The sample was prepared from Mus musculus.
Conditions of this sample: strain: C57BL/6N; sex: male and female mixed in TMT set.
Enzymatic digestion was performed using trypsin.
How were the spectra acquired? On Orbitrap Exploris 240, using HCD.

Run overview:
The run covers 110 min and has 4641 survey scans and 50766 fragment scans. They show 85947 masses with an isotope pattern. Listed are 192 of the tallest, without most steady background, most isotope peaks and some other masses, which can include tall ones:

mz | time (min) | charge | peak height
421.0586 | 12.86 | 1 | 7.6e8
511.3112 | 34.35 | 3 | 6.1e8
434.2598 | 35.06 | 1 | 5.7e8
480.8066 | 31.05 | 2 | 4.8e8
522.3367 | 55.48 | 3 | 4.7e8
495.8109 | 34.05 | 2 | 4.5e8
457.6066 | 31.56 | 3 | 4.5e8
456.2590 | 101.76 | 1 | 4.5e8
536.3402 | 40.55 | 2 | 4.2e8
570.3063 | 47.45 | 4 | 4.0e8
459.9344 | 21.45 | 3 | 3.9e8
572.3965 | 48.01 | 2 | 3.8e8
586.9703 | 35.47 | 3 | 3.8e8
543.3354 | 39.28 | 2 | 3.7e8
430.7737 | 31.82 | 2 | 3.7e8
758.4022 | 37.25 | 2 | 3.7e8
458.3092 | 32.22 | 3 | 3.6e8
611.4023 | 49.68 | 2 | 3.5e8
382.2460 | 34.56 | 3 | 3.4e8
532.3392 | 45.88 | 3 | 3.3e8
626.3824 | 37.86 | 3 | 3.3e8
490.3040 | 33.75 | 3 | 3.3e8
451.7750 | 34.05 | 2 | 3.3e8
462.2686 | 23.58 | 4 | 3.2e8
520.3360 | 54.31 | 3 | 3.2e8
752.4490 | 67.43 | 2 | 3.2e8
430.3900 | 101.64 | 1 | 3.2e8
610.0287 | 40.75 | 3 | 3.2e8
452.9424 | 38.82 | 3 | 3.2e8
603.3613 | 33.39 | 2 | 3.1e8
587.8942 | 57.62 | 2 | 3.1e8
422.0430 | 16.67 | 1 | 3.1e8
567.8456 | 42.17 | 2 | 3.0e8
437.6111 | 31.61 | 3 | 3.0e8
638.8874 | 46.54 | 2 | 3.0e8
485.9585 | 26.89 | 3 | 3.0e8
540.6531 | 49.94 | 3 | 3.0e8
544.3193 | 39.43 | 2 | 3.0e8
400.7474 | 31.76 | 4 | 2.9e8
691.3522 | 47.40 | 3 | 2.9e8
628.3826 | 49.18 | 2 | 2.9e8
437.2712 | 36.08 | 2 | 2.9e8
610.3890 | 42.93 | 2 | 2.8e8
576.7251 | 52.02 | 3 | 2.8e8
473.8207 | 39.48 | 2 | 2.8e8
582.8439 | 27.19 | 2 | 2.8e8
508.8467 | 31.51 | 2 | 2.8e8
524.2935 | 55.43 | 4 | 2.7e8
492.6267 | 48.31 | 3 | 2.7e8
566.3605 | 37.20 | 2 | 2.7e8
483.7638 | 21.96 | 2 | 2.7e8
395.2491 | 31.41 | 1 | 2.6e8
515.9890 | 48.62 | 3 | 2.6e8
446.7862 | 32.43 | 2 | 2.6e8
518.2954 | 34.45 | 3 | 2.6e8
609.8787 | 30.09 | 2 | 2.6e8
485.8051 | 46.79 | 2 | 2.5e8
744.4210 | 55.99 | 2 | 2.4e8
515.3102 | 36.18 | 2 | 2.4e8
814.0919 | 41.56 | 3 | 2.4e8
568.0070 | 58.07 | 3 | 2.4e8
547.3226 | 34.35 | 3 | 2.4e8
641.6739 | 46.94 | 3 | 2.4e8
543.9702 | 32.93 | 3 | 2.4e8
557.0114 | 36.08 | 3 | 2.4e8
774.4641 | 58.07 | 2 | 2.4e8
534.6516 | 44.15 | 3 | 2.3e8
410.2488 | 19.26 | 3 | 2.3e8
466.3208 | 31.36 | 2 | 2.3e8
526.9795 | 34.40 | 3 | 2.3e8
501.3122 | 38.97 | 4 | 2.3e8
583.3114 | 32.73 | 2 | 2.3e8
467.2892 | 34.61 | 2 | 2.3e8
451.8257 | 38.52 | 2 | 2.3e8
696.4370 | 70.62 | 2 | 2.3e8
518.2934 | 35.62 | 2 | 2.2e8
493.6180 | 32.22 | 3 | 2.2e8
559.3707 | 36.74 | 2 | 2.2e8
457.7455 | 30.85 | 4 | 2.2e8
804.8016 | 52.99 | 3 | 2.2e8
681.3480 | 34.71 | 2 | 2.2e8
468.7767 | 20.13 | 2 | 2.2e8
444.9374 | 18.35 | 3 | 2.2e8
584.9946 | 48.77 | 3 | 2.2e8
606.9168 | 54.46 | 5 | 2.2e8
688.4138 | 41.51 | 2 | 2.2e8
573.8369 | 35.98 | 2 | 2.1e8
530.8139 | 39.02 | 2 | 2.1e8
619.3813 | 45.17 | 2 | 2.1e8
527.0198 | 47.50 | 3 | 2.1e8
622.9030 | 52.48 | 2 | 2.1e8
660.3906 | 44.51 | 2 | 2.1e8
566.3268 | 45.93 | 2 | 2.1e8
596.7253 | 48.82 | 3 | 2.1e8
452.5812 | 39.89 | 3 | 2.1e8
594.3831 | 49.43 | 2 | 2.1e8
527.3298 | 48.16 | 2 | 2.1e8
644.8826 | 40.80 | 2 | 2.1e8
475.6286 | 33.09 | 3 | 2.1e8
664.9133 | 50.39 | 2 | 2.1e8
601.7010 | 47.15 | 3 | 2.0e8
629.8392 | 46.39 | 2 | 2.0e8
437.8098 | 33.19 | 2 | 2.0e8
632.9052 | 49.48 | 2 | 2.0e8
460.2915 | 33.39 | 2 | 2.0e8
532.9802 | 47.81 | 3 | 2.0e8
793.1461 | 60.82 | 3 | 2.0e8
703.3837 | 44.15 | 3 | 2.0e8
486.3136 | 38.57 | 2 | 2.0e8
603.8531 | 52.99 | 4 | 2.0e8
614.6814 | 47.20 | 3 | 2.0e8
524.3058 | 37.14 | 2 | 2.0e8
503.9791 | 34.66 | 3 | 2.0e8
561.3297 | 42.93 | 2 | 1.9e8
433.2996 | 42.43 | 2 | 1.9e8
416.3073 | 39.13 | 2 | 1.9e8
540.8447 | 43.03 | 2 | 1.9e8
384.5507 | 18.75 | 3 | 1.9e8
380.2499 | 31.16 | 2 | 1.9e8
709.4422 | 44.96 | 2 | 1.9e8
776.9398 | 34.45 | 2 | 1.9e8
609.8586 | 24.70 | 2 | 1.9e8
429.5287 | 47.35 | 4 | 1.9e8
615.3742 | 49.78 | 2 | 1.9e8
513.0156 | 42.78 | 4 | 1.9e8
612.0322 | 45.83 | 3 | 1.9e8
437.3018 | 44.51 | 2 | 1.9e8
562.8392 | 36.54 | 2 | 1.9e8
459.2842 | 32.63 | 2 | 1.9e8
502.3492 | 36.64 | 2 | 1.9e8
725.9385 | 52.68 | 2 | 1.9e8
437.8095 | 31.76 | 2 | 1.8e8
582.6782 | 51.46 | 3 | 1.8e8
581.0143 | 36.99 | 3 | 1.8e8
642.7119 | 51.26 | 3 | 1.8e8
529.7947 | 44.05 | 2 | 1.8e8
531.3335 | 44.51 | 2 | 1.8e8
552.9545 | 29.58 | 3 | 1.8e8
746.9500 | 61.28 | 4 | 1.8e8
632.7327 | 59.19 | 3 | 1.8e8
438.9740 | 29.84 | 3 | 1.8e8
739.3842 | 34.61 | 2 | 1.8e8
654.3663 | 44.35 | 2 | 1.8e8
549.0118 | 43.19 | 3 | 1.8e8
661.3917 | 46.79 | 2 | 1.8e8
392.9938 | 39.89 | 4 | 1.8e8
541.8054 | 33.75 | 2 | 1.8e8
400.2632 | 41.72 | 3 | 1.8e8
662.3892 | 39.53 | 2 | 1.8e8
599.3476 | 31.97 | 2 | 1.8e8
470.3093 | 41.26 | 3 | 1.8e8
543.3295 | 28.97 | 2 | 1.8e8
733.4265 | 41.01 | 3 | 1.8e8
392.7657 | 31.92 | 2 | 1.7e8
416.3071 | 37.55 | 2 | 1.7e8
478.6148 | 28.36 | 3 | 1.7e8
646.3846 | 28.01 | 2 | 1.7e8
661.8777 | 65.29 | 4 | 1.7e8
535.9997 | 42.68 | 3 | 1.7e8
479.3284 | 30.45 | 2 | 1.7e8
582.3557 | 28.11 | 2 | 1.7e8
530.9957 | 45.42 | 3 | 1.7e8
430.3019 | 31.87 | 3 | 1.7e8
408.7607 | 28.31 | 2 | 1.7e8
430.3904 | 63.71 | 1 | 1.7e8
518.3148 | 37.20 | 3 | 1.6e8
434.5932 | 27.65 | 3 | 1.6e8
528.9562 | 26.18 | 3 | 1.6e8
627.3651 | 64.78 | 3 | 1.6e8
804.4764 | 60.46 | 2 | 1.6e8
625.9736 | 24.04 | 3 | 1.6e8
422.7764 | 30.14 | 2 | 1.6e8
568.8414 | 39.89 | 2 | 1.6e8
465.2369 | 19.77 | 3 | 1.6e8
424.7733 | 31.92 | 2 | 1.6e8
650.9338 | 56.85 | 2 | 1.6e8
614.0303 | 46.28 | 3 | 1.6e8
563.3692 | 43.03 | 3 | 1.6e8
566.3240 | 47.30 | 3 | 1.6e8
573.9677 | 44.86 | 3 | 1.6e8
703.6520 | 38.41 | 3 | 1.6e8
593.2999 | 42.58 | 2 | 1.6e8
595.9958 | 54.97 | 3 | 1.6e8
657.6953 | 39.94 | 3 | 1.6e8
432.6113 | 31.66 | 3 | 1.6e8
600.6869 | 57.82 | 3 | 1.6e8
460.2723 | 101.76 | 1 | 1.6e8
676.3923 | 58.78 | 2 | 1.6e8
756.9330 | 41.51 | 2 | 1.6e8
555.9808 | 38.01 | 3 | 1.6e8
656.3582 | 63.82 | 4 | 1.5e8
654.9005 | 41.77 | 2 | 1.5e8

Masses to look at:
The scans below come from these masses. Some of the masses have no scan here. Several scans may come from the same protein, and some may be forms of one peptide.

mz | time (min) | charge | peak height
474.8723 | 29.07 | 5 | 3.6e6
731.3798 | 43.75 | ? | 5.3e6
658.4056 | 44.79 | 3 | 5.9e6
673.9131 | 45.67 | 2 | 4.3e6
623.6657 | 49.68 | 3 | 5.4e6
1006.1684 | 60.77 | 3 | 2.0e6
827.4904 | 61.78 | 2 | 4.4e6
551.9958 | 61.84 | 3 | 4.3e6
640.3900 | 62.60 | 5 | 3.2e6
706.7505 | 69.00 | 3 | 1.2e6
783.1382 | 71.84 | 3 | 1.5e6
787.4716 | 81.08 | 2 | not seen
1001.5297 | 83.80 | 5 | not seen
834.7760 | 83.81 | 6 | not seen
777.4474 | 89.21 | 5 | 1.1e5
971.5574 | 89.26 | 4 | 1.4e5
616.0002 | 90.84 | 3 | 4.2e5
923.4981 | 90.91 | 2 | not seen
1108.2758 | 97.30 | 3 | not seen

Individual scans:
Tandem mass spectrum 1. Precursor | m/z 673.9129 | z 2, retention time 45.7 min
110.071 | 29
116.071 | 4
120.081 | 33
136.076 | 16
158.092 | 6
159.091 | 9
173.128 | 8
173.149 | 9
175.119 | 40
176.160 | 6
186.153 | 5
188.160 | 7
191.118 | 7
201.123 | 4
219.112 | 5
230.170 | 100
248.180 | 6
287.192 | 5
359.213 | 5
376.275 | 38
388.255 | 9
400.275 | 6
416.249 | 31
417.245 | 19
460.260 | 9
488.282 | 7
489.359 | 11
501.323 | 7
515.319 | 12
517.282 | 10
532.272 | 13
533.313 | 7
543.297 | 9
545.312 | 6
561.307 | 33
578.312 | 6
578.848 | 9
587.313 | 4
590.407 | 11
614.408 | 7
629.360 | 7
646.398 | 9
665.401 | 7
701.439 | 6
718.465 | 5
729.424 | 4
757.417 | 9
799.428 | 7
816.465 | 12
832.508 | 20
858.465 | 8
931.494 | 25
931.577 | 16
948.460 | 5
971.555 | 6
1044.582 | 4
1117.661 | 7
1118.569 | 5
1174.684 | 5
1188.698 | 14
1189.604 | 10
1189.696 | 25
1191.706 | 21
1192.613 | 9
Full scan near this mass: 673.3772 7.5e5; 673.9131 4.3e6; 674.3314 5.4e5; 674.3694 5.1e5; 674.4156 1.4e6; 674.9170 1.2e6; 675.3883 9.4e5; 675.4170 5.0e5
Best candidate: [+229.1629]-WVNQTLK[+229.1629] (99%)
Source protein: Plastin-1 (Pls1, Q3V0K9)
Marked peaks:
376.275 y_1
489.359 y_2
590.407 y_3
718.465 y_4
832.508 y_5
931.577 y_6
416.249 b_1
515.319 b_2
629.360 b_3
757.417 b_4
858.465 b_5
971.555 b_6
701.439 y_4-NH3
388.255 a_1
729.424 a_4
665.401 prec-NH3^2
159.091 Imm-W
230.170 intact tag

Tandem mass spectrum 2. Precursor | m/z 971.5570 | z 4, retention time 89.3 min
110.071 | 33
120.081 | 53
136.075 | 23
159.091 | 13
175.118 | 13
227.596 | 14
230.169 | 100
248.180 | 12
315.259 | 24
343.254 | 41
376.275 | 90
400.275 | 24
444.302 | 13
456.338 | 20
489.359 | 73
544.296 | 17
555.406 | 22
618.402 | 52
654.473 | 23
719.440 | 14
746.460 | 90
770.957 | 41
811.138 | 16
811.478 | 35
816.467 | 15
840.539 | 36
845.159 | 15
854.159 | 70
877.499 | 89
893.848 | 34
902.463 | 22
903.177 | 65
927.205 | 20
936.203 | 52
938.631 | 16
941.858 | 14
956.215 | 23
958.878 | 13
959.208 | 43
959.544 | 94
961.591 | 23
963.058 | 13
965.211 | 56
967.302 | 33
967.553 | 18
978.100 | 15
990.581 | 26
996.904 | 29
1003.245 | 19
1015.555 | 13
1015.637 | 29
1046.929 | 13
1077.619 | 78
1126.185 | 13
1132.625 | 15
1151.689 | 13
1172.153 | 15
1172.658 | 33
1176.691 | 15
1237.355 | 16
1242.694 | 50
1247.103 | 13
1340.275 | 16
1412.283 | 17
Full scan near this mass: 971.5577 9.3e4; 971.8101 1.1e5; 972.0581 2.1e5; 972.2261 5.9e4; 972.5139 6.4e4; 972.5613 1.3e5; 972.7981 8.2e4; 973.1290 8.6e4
Best candidate: [+229.1629]-ILVVADNNK[+229.1629]DGK[+229.1629]ISFEEFVSLMQELK[+229.1629] (99%)
Source protein: Plastin-1 (Pls1, Q3V0K9)
Marked peaks:
376.275 y_1
489.359 y_2
618.402 y_3
746.460 y_4
877.499 y_5
990.581 y_6
1077.619 y_7
1176.691 y_8
1172.153 y_16^2
343.254 b_1
456.338 b_2
555.406 b_3
654.473 b_4
840.539 b_6
770.957 b_10^2
978.100 b_12^2
1151.689 b_15^2
811.138 b_16^3
854.159 b_17^3
903.177 b_18^3
936.203 b_19^3
965.211 b_20^3
315.259 a_1
967.302 prec-NH3^4
120.081 Imm-F
230.169 intact tag
811.478 b_16^3 M+1
967.553 prec-NH3^4 M+1
1172.658 y_16^2 M+1

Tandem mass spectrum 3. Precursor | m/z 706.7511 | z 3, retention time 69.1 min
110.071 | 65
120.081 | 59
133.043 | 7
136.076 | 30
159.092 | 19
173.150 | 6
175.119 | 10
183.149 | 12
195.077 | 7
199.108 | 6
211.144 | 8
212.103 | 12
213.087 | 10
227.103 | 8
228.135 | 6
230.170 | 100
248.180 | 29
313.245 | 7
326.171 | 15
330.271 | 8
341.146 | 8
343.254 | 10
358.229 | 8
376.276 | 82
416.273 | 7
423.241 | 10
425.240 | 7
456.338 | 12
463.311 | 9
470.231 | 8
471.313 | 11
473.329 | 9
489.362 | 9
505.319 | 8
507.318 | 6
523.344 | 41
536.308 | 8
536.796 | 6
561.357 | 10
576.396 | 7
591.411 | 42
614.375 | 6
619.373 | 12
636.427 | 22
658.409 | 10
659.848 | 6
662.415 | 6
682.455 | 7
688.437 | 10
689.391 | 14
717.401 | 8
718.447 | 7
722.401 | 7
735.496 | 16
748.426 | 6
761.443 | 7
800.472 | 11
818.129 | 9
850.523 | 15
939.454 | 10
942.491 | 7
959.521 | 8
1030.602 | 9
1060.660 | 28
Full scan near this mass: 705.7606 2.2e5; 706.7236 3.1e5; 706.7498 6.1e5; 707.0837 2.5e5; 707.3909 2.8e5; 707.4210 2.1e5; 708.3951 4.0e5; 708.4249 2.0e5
Best candidate: NPENFK[+229.1629]VPLDVIFK[+229.1629] (99%)
Source protein: Lysosome-associated membrane glycoprotein 2 (Lamp2, P17047)
Marked peaks:
376.276 y_1
523.344 y_2
636.427 y_3
735.496 y_4
850.523 y_5
1060.660 y_7
212.103 b_2
341.146 b_3
959.521 b_6
195.077 b_2-NH3
942.491 b_6-NH3
326.171 int. PLD
425.240 int. VPLD
619.373 int. NFK[+229.1629]
718.447 int. NFK[+229.1629]V
120.081 Imm-F
230.170 intact tag

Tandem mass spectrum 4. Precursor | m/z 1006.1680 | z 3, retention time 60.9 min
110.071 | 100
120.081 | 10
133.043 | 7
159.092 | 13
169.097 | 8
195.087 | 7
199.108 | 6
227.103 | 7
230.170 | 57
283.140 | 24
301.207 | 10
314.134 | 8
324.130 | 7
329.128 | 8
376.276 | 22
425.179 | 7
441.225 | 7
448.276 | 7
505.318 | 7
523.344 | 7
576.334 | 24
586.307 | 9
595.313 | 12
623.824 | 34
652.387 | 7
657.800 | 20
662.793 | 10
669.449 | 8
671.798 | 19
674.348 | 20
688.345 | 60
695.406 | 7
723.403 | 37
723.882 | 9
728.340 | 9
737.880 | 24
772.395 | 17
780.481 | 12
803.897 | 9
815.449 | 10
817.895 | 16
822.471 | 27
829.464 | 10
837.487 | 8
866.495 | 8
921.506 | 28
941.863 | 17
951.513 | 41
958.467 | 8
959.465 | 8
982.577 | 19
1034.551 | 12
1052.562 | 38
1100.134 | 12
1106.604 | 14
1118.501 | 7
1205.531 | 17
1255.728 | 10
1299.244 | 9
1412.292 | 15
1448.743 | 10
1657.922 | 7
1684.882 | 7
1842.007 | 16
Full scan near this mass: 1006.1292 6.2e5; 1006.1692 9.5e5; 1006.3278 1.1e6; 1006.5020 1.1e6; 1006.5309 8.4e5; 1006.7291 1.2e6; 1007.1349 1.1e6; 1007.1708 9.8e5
Best candidate: [+229.1629]-ALENDADC[+57.0215]SHLLPMNPNDGSLFK[+229.1629] (99%)
Source protein: Plastin-1 (Pls1, Q3V0K9)
Marked peaks:
376.276 y_1
523.344 y_2
780.481 y_5
1106.604 y_8
1448.743 y_11
301.207 b_1
958.467 b_7
1118.501 b_8
1205.531 b_9
671.798 b_10^2
728.340 b_11^2
662.793 b_10-H2O^2
110.071 Imm-H
120.081 Imm-F
133.043 Imm-C(cam)
230.170 intact tag
959.465 b_7 M+1

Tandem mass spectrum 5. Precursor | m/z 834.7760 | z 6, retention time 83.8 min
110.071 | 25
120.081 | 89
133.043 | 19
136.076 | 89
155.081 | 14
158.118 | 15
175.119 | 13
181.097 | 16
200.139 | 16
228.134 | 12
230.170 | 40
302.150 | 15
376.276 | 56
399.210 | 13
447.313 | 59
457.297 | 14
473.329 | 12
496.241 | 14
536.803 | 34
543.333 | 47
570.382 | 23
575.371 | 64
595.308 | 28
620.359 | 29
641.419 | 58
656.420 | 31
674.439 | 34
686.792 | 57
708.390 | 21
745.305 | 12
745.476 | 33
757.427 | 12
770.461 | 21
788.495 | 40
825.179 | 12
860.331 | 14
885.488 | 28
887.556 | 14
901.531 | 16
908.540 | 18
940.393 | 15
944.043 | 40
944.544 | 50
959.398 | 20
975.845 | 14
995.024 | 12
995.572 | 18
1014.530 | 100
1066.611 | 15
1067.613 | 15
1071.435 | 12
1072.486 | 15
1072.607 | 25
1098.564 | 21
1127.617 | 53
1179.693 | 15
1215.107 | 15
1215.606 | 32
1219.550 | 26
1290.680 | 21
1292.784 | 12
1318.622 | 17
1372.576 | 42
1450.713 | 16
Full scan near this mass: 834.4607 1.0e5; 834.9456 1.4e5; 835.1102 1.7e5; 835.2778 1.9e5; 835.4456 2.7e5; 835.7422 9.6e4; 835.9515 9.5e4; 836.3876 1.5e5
Best candidate: [+229.1629]-LNLAFVANLFNTYPC[+57.0215]LHK[+229.1629]PDNNDIDLNLLEGESK[+229.1629]EER (90%)
Source protein: Plastin-1 (Pls1, Q3V0K9)
Marked peaks:
175.119 y_1
995.024 y_15^2
1215.107 y_19^2
1098.564 y_24^3
457.297 b_2
570.382 b_3
641.419 b_4
788.495 b_5
887.556 b_6
110.071 Imm-H
120.081 Imm-F
133.043 Imm-C(cam)
136.076 Imm-Y
230.170 intact tag
1215.606 y_19^2 M+1
Likely interfering peptide: [+229.1629]-EAILNDEIYC[+57.0215]PPETAVLLASYAVQAK[+229.1629], charge 4, m/z 834.95; its peaks: y_1 376.276, y_2 447.313, b_3 543.333, y_3 575.371, b_4 656.420, y_4 674.439, y_5 745.476, b_5 770.461, b_6 885.488, y_6 908.540, y_7 995.572, b_7 1014.530, y_8 1066.611, b_8 1127.617, y_9 1179.693, b_9 1290.680, y_10 1292.784, b_10 1450.713

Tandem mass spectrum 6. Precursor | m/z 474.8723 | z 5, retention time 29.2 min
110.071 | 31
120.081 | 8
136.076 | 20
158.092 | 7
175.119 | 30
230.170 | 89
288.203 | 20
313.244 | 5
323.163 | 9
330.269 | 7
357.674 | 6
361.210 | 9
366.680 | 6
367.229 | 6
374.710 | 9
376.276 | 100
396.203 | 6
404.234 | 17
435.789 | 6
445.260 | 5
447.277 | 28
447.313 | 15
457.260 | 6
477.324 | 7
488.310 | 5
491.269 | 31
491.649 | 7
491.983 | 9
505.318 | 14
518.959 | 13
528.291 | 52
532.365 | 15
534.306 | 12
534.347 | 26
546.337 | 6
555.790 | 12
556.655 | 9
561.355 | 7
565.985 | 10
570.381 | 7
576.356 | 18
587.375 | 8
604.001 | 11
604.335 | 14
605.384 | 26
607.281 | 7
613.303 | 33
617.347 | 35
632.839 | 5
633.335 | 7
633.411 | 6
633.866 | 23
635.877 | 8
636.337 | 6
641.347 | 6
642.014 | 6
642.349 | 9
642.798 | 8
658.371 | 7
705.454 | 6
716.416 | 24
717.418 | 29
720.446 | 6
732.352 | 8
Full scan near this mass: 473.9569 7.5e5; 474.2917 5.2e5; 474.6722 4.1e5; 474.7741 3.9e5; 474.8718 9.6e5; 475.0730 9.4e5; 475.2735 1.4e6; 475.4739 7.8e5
Best candidate: [+229.1629]-REHLTDEDK[+229.1629]LNNAK[+229.1629] (99%)
Source protein: Plastin-1 (Pls1, Q3V0K9)
Marked peaks:
376.276 y_1
447.313 y_2
561.355 y_3
491.269 b_6^2
555.790 b_7^2
613.303 b_8^2
528.291 b_9^3
565.985 b_10^3
604.001 b_11^3
642.014 b_12^3
658.371 y_4-NH3
110.071 Imm-H
230.170 intact tag
604.335 b_11^3 M+1
642.349 b_12^3 M+1

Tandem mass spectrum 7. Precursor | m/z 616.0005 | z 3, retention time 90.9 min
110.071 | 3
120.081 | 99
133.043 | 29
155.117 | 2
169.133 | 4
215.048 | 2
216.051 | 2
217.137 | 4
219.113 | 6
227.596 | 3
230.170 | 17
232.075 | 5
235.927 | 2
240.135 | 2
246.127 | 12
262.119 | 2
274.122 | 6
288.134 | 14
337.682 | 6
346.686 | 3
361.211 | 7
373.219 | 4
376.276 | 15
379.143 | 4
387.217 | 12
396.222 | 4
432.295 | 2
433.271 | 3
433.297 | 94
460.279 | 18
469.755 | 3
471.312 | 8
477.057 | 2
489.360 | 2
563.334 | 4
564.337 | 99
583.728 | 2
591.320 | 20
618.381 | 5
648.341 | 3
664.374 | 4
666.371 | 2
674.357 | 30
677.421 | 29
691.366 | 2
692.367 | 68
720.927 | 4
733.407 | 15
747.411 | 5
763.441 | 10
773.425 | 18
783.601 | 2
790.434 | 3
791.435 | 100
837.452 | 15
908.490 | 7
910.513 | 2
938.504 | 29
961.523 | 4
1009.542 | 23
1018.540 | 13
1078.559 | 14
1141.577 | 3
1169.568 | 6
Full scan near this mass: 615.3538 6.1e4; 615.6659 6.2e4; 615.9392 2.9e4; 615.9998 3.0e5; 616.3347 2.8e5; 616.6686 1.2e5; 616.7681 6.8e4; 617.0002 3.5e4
Best candidate: [+229.1629]-MVMTVFAC[+57.0215]LMGK[+229.1629] (99%)
Source protein: Plastin-1 (Pls1, Q3V0K9) (or a close relative)
Marked peaks:
376.276 y_1
433.297 y_2
564.337 y_3
677.421 y_4
837.452 y_5
908.490 y_6
361.211 b_1
460.279 b_2
591.320 b_3
692.367 b_4
791.435 b_5
938.504 b_6
1009.542 b_7
1169.568 b_8
674.357 b_4-H2O
773.425 b_5-H2O
664.374 a_4
763.441 a_5
910.513 a_6
1141.577 a_8
219.113 int. FA
232.075 int. AC[+57.0215]
246.127 int. C[+57.0215]L-CO
274.122 int. C[+57.0215]L
379.143 int. FAC[+57.0215]
120.081 Imm-F
133.043 Imm-C(cam)
230.170 intact tag

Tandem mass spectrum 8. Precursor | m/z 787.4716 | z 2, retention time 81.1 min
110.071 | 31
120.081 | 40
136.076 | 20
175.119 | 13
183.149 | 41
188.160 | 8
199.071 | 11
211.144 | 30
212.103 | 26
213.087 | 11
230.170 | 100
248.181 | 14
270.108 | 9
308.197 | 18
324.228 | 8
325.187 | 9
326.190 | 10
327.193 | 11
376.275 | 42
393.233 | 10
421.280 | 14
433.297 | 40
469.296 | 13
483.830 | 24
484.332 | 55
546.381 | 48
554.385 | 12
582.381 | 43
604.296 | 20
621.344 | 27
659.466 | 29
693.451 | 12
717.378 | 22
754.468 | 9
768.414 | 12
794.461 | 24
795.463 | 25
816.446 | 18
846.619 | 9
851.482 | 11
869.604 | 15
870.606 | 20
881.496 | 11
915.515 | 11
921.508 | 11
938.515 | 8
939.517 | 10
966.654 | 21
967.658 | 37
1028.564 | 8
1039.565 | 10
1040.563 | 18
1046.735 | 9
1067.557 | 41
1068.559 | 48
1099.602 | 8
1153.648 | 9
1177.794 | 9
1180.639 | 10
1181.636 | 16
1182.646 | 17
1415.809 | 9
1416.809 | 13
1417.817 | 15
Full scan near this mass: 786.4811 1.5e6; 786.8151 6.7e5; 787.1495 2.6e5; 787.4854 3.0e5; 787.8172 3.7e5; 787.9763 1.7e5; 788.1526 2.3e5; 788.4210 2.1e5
Best candidate: [+229.1629]-YLDFIFAVK[+229.1629] (99%)
Source protein: Lysosome-associated membrane glycoprotein 2 (Lamp2, P17047)
Marked peaks:
376.275 y_1
546.381 y_3
693.451 y_4
393.233 b_1
621.344 b_3
768.414 b_4
881.496 b_5
1028.564 b_6
1099.602 b_7
120.081 Imm-F
136.076 Imm-Y
230.170 intact tag

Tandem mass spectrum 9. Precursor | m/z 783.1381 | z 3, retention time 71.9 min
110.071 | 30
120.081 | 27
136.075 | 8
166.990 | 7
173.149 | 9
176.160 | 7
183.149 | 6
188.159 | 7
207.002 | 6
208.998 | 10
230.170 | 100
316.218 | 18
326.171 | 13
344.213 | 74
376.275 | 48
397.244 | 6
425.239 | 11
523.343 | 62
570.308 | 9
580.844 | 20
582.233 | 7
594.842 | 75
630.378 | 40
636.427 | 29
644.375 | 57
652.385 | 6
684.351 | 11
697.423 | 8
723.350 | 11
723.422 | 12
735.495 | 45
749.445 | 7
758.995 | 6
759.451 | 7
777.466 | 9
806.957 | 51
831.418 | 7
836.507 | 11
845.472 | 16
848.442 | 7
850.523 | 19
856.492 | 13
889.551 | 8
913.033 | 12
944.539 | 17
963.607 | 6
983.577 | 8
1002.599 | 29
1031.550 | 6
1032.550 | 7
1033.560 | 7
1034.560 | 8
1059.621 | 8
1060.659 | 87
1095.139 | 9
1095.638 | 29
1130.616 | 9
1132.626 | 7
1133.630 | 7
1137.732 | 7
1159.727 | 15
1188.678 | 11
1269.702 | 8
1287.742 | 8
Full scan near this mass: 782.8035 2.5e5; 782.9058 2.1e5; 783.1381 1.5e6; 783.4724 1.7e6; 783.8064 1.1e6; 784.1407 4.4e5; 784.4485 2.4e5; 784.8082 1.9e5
Compared with scan 3, the neutral mass is about 229.16 Da heavier. Recurring here: that scan's y_1, y_2, y_3, y_4, y_5 and y_7. Moved by the same mass: scan 3's b_3 to 570.308, b_6 to 1188.678.
Best candidate: [+229.1629]-NPENFK[+229.1629]VPLDVIFK[+229.1629] (99%)
Source protein: Lysosome-associated membrane glycoprotein 2 (Lamp2, P17047)
Marked peaks:
376.275 y_1
523.343 y_2
636.427 y_3
735.495 y_4
850.523 y_5
963.607 y_6
1060.659 y_7
1159.727 y_8
758.995 y_9^2
889.551 y_11^2
1002.599 y_13^2
344.213 b_1
570.308 b_3
684.351 b_4
831.418 b_5
1188.678 b_6
594.842 b_6^2
1287.742 b_7
644.375 b_7^2
749.445 b_9^2
806.957 b_10^2
856.492 b_11^2
913.033 b_12^2
316.218 a_1
777.466 prec-NH3^3
326.171 int. PLD
425.239 int. VPLD
845.472 int. PENFK[+229.1629]
944.539 int. PENFK[+229.1629]V
120.081 Imm-F
230.170 intact tag

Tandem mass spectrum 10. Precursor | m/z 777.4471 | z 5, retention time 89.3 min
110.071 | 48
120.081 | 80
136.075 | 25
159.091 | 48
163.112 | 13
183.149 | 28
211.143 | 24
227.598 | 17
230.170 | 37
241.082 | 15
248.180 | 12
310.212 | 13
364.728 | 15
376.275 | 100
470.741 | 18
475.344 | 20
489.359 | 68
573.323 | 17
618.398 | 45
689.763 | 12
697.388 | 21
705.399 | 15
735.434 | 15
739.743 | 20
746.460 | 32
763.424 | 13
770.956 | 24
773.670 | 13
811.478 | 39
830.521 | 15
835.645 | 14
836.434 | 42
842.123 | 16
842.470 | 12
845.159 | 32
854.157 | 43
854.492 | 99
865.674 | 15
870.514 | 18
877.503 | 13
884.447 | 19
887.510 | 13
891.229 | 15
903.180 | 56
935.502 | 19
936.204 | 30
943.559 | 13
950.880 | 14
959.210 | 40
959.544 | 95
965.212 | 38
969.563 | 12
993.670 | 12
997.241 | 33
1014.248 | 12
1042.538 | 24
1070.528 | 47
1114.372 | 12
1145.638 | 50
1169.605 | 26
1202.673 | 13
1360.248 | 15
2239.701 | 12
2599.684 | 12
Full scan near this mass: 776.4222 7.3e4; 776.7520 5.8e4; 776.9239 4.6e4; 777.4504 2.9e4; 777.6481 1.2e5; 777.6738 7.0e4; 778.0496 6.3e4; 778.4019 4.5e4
Same neutral mass as scan 2, at another charge and at about the same time. The peaks in common include that scan's b_18^3, b_19^3, b_20^3, y_1, y_2, y_3, y_4 and y_5.
Best candidate: [+229.1629]-ILVVADNNK[+229.1629]DGK[+229.1629]ISFEEFVSLMQELK[+229.1629] (90%)
Source protein: Plastin-1 (Pls1, Q3V0K9)
Marked peaks:
376.275 y_1
489.359 y_2
618.398 y_3
746.460 y_4
877.503 y_5
770.956 b_10^2
854.157 b_17^3
903.180 b_18^3
936.204 b_19^3
965.212 b_20^3
364.728 y_4-H2O^2
120.081 Imm-F
230.170 intact tag
854.492 b_17^3 M+1

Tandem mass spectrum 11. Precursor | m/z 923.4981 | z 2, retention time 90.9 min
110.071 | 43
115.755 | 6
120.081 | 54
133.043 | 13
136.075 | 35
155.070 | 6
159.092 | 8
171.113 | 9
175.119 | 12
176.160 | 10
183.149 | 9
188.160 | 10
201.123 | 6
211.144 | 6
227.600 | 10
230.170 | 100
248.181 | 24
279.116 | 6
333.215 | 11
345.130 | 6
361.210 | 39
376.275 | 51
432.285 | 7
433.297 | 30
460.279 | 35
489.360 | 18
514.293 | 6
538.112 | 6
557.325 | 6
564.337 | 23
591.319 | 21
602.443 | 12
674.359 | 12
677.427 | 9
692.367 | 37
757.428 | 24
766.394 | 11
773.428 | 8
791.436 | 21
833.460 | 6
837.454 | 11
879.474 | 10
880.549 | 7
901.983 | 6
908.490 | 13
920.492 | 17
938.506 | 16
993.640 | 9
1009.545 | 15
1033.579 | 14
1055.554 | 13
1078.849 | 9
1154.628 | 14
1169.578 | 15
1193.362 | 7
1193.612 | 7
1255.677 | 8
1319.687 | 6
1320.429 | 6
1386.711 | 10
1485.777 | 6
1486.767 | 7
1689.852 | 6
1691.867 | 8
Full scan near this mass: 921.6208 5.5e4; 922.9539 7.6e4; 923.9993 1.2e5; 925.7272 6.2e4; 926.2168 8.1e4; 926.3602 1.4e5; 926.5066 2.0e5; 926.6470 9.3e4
Same neutral mass as scan 7, in a different charge state and at about the same time. Recurring here: that scan's b_7, b_8, y_1, y_2, y_3, y_4, y_5 and y_6.
Best candidate: [+229.1629]-MVMTVFAC[+57.0215]LMGK[+229.1629] (99%)
Source protein: Plastin-1 (Pls1, Q3V0K9) (or a close relative)
Marked peaks:
376.275 y_1
433.297 y_2
564.337 y_3
677.427 y_4
837.454 y_5
908.490 y_6
1055.554 y_7
1154.628 y_8
1255.677 y_9
1386.711 y_10
1485.777 y_11
361.210 b_1
460.279 b_2
591.319 b_3
692.367 b_4
791.436 b_5
938.506 b_6
1009.545 b_7
1169.578 b_8
674.359 b_4-H2O
773.428 b_5-H2O
920.492 b_6-H2O
333.215 a_1
432.285 a_2
201.123 int. TV
120.081 Imm-F
133.043 Imm-C(cam)
230.170 intact tag
Likely interfering peptide: [+229.1629]-TPTVEYIC[+57.0215]TQQNILFMLLK[+229.1629], charge 3, m/z 924.18; its peaks: y_2 489.360, y_3 602.443, b_5 757.428, y_5 880.549, y_6 993.640, b_7 1033.579, b_8 1193.612

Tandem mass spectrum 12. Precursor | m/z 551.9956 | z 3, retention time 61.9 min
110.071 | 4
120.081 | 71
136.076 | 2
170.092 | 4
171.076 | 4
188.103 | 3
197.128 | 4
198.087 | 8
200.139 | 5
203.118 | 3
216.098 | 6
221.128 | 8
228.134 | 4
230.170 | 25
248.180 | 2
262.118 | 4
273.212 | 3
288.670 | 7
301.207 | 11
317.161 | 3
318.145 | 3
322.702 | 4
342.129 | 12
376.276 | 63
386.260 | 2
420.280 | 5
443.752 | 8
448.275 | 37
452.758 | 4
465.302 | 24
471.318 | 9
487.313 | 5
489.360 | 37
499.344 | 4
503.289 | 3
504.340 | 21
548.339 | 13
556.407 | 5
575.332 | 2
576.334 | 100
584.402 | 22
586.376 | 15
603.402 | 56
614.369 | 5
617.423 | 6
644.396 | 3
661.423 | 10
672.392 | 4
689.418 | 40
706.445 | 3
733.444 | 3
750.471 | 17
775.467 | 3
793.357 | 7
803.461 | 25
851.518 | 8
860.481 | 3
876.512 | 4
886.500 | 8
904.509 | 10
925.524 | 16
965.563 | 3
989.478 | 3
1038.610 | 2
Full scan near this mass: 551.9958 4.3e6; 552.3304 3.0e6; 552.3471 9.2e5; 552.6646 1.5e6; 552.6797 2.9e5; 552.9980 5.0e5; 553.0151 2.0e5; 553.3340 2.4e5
Best candidate: [+229.1629]-AFQINTFNLK[+229.1629] (99%)
Source protein: Lysosome-associated membrane glycoprotein 2 (Lamp2, P17047)
Marked peaks:
376.276 y_1
489.360 y_2
603.402 y_3
750.471 y_4
851.518 y_5
965.563 y_6
301.207 b_1
448.275 b_2
576.334 b_3
689.418 b_4
803.461 b_5
904.509 b_6
586.376 y_3-NH3
733.444 y_4-NH3
672.392 b_4-NH3
886.500 b_6-H2O
273.212 a_1
420.280 a_2
548.339 a_3
661.423 a_4
775.467 a_5
876.512 a_6
188.103 int. NT-CO
198.087 int. NT-H2O
200.139 int. IN-CO
216.098 int. NT
228.134 int. IN
262.118 int. FN
120.081 Imm-F
230.170 intact tag

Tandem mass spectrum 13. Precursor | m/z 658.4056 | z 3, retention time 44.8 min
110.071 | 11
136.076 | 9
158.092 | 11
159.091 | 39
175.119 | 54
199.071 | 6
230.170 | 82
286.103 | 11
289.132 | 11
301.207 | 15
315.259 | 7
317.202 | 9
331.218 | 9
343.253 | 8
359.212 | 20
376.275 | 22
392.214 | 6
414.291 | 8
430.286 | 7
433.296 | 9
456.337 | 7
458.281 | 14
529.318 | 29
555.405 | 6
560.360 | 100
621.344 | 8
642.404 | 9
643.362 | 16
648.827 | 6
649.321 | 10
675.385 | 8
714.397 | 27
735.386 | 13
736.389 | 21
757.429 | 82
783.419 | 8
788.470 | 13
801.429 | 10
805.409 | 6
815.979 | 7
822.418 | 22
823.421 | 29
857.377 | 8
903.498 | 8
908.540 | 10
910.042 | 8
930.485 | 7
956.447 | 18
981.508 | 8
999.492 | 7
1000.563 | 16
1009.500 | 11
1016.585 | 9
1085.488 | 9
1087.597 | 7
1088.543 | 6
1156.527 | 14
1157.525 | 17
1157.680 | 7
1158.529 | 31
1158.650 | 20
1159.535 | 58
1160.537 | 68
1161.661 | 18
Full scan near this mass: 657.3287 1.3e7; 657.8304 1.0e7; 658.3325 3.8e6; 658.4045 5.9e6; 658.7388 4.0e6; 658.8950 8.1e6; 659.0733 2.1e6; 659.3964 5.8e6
Relative to scan 2, this peptide measures about 1910.00 Da lighter. Shared peaks include that scan's b_1, b_2, b_3 and y_1.
Best candidate: [+229.1629]-ILVVADNNK[+229.1629]DGK[+229.1629] (90%)
Source protein: Plastin-1 (Pls1, Q3V0K9)
Marked peaks:
376.275 y_1
433.296 y_2
815.979 y_11^2
343.253 b_1
456.337 b_2
555.405 b_3
315.259 a_1
230.170 intact tag
Likely interfering peptide: [+229.1629]-ALDLDPSK[+229.1629], charge 2, m/z 658.89; its peaks: b_2 414.291, b_3 529.318, y_3 560.360, b_4 642.404, y_4 675.385, b_5 757.429, y_5 788.470, y_6 903.498, y_7 1016.585

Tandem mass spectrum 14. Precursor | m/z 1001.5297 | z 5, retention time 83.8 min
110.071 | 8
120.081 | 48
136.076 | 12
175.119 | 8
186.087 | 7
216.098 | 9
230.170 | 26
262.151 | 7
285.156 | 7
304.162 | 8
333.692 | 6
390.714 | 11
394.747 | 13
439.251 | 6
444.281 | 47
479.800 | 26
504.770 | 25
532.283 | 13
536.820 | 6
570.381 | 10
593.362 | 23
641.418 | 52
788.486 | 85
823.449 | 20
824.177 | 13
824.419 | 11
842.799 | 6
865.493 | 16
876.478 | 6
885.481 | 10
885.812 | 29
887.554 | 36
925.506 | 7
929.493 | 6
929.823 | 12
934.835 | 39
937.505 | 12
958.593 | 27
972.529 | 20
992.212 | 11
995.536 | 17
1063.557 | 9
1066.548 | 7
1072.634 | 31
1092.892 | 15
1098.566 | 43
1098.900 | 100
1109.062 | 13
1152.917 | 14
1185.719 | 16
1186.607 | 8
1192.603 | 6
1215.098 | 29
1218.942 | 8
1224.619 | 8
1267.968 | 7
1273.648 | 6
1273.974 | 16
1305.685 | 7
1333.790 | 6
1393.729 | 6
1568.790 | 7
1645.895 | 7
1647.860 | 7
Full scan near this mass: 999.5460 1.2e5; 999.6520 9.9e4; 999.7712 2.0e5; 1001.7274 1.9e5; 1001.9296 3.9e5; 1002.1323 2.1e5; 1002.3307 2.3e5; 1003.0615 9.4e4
Same neutral mass as scan 5, in a different charge state and at about the same time. The peaks in common include that scan's b_3, b_4, b_5, b_6, y_1, y_19^2 and y_24^3.
Best candidate: [+229.1629]-LNLAFVANLFNTYPC[+57.0215]LHK[+229.1629]PDNNDIDLNLLEGESK[+229.1629]EER (99%)
Source protein: Plastin-1 (Pls1, Q3V0K9)
Marked peaks:
175.119 y_1
304.162 y_2
439.251 y_5^2
1063.557 y_7
532.283 y_7^2
1192.603 y_8
1305.685 y_9
1645.895 y_12
823.449 y_12^2
937.505 y_14^2
1109.062 y_17^2
1215.098 y_19^2
1393.729 y_20^2
929.493 y_20^3
1098.566 y_24^3
1152.917 y_25^3
1186.607 y_26^3
1224.619 y_27^3
1273.648 y_28^3
570.381 b_3
641.418 b_4
788.486 b_5
887.554 b_6
958.593 b_7
1072.634 b_8
1185.719 b_9
186.087 int. AN
216.098 int. NT
285.156 int. VAN
865.493 int. PC[+57.0215]LHK[+229.1629]
110.071 Imm-H
120.081 Imm-F
136.076 Imm-Y
230.170 intact tag
929.823 y_20^3 M+1
1098.900 y_24^3 M+1
1273.974 y_28^3 M+1

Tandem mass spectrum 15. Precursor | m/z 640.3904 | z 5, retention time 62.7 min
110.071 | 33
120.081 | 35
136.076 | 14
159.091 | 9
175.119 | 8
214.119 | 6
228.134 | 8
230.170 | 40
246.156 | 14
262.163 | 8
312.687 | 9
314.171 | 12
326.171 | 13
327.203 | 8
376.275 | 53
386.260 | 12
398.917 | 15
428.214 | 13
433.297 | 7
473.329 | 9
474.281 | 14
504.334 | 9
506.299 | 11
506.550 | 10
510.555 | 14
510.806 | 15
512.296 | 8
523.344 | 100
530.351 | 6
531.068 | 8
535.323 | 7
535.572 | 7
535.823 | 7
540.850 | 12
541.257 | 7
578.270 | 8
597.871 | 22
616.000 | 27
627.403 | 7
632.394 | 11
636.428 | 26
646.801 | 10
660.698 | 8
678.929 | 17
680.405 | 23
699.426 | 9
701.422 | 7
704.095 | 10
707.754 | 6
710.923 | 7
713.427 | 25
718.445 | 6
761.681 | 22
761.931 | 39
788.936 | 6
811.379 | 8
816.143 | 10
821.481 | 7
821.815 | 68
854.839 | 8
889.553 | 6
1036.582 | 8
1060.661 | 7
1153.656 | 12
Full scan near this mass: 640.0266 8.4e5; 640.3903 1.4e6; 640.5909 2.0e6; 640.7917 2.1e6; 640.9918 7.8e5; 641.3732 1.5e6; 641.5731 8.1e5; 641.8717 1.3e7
Compared with scan 9, the neutral mass is about 850.52 Da heavier. The peaks in common include scan 9's y_1, y_2, y_3, y_7 and y_11^2.
Best candidate: [+229.1629]-GVHTVK[+229.1629]NPENFK[+229.1629]VPLDVIFK[+229.1629] (99%)
Source protein: Lysosome-associated membrane glycoprotein 2 (Lamp2, P17047)
Marked peaks:
376.275 y_1
523.344 y_2
636.428 y_3
1060.661 y_7
889.553 y_11^2
386.260 b_2
262.163 b_3^2
312.687 b_4^2
540.850 b_6^2
597.871 b_7^2
398.917 b_7^3
710.923 b_9^2
474.281 b_9^3
512.296 b_10^3
680.405 b_12^3
713.427 b_13^3
821.815 b_16^3
854.839 b_17^3
326.171 int. PLD
718.445 int. NFK[+229.1629]V
110.071 Imm-H
120.081 Imm-F
230.170 intact tag

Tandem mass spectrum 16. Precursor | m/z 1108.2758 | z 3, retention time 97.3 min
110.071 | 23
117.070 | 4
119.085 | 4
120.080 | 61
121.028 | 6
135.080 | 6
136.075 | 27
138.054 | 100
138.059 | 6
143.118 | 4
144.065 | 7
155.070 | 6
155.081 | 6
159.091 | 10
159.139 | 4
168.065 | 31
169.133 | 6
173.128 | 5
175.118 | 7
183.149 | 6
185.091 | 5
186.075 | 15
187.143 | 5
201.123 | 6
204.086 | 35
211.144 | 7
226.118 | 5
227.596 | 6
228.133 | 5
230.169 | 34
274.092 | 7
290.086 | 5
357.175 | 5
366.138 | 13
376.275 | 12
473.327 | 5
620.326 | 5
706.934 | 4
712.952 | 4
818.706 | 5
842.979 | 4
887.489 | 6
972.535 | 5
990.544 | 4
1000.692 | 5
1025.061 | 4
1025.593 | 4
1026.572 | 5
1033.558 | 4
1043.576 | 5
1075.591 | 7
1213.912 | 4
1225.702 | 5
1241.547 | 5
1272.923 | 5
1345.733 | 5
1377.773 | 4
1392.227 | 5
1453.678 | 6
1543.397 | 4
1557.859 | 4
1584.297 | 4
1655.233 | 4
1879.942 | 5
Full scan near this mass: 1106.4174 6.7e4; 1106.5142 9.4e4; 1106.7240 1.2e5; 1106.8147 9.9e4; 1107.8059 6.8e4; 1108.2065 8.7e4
Best candidate: no reliable match

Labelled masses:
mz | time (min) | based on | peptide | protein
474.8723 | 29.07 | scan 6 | [+229.1629]-REHLTDEDK[+229.1629]LNNAK[+229.1629] | Pls1
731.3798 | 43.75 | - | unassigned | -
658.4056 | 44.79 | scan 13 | [+229.1629]-ILVVADNNK[+229.1629]DGK[+229.1629] | Pls1
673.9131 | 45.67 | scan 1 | [+229.1629]-WVNQTLK[+229.1629] | Pls1
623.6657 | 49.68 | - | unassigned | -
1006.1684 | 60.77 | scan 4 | [+229.1629]-ALENDADC[+57.0215]SHLLPMNPNDGSLFK[+229.1629] | Pls1
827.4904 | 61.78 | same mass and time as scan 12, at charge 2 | [+229.1629]-AFQINTFNLK[+229.1629] | Lamp2
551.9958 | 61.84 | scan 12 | [+229.1629]-AFQINTFNLK[+229.1629] | Lamp2
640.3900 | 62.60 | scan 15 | [+229.1629]-GVHTVK[+229.1629]NPENFK[+229.1629]VPLDVIFK[+229.1629] | Lamp2
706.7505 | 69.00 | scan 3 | NPENFK[+229.1629]VPLDVIFK[+229.1629] | Lamp2
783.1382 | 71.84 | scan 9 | [+229.1629]-NPENFK[+229.1629]VPLDVIFK[+229.1629] | Lamp2
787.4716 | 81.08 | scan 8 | [+229.1629]-YLDFIFAVK[+229.1629] | Lamp2
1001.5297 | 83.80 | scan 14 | [+229.1629]-LNLAFVANLFNTYPC[+57.0215]LHK[+229.1629]PDNNDIDLNLLEGESK[+229.1629]EER | Pls1
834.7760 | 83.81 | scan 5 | [+229.1629]-LNLAFVANLFNTYPC[+57.0215]LHK[+229.1629]PDNNDIDLNLLEGESK[+229.1629]EER | Pls1
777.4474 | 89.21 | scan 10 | [+229.1629]-ILVVADNNK[+229.1629]DGK[+229.1629]ISFEEFVSLMQELK[+229.1629] | Pls1
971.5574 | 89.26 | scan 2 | [+229.1629]-ILVVADNNK[+229.1629]DGK[+229.1629]ISFEEFVSLMQELK[+229.1629] | Pls1
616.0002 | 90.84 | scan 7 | [+229.1629]-MVMTVFAC[+57.0215]LMGK[+229.1629] | Pls1 (or a close relative)
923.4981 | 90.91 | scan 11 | [+229.1629]-MVMTVFAC[+57.0215]LMGK[+229.1629] | Pls1 (or a close relative)
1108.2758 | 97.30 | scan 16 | unassigned | -

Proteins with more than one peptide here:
- Scans 1, 2, 4, 5, 6, 7, 10, 11, 13 and 14: 7 peptides of Plastin-1 (Pls1, Q3V0K9). These scans cover residues 59-84, 135-157, 364-400, 526-532, 573-586 and 613-624 of its 630 residues. 1 of the peptides could also come from a close relative.
- Scans 3, 8, 9, 12 and 15: 4 peptides of Lysosome-associated membrane glycoprotein 2 (Lamp2, P17047). These scans cover residues 129-148, 286-294 and 347-356 of its 415 residues.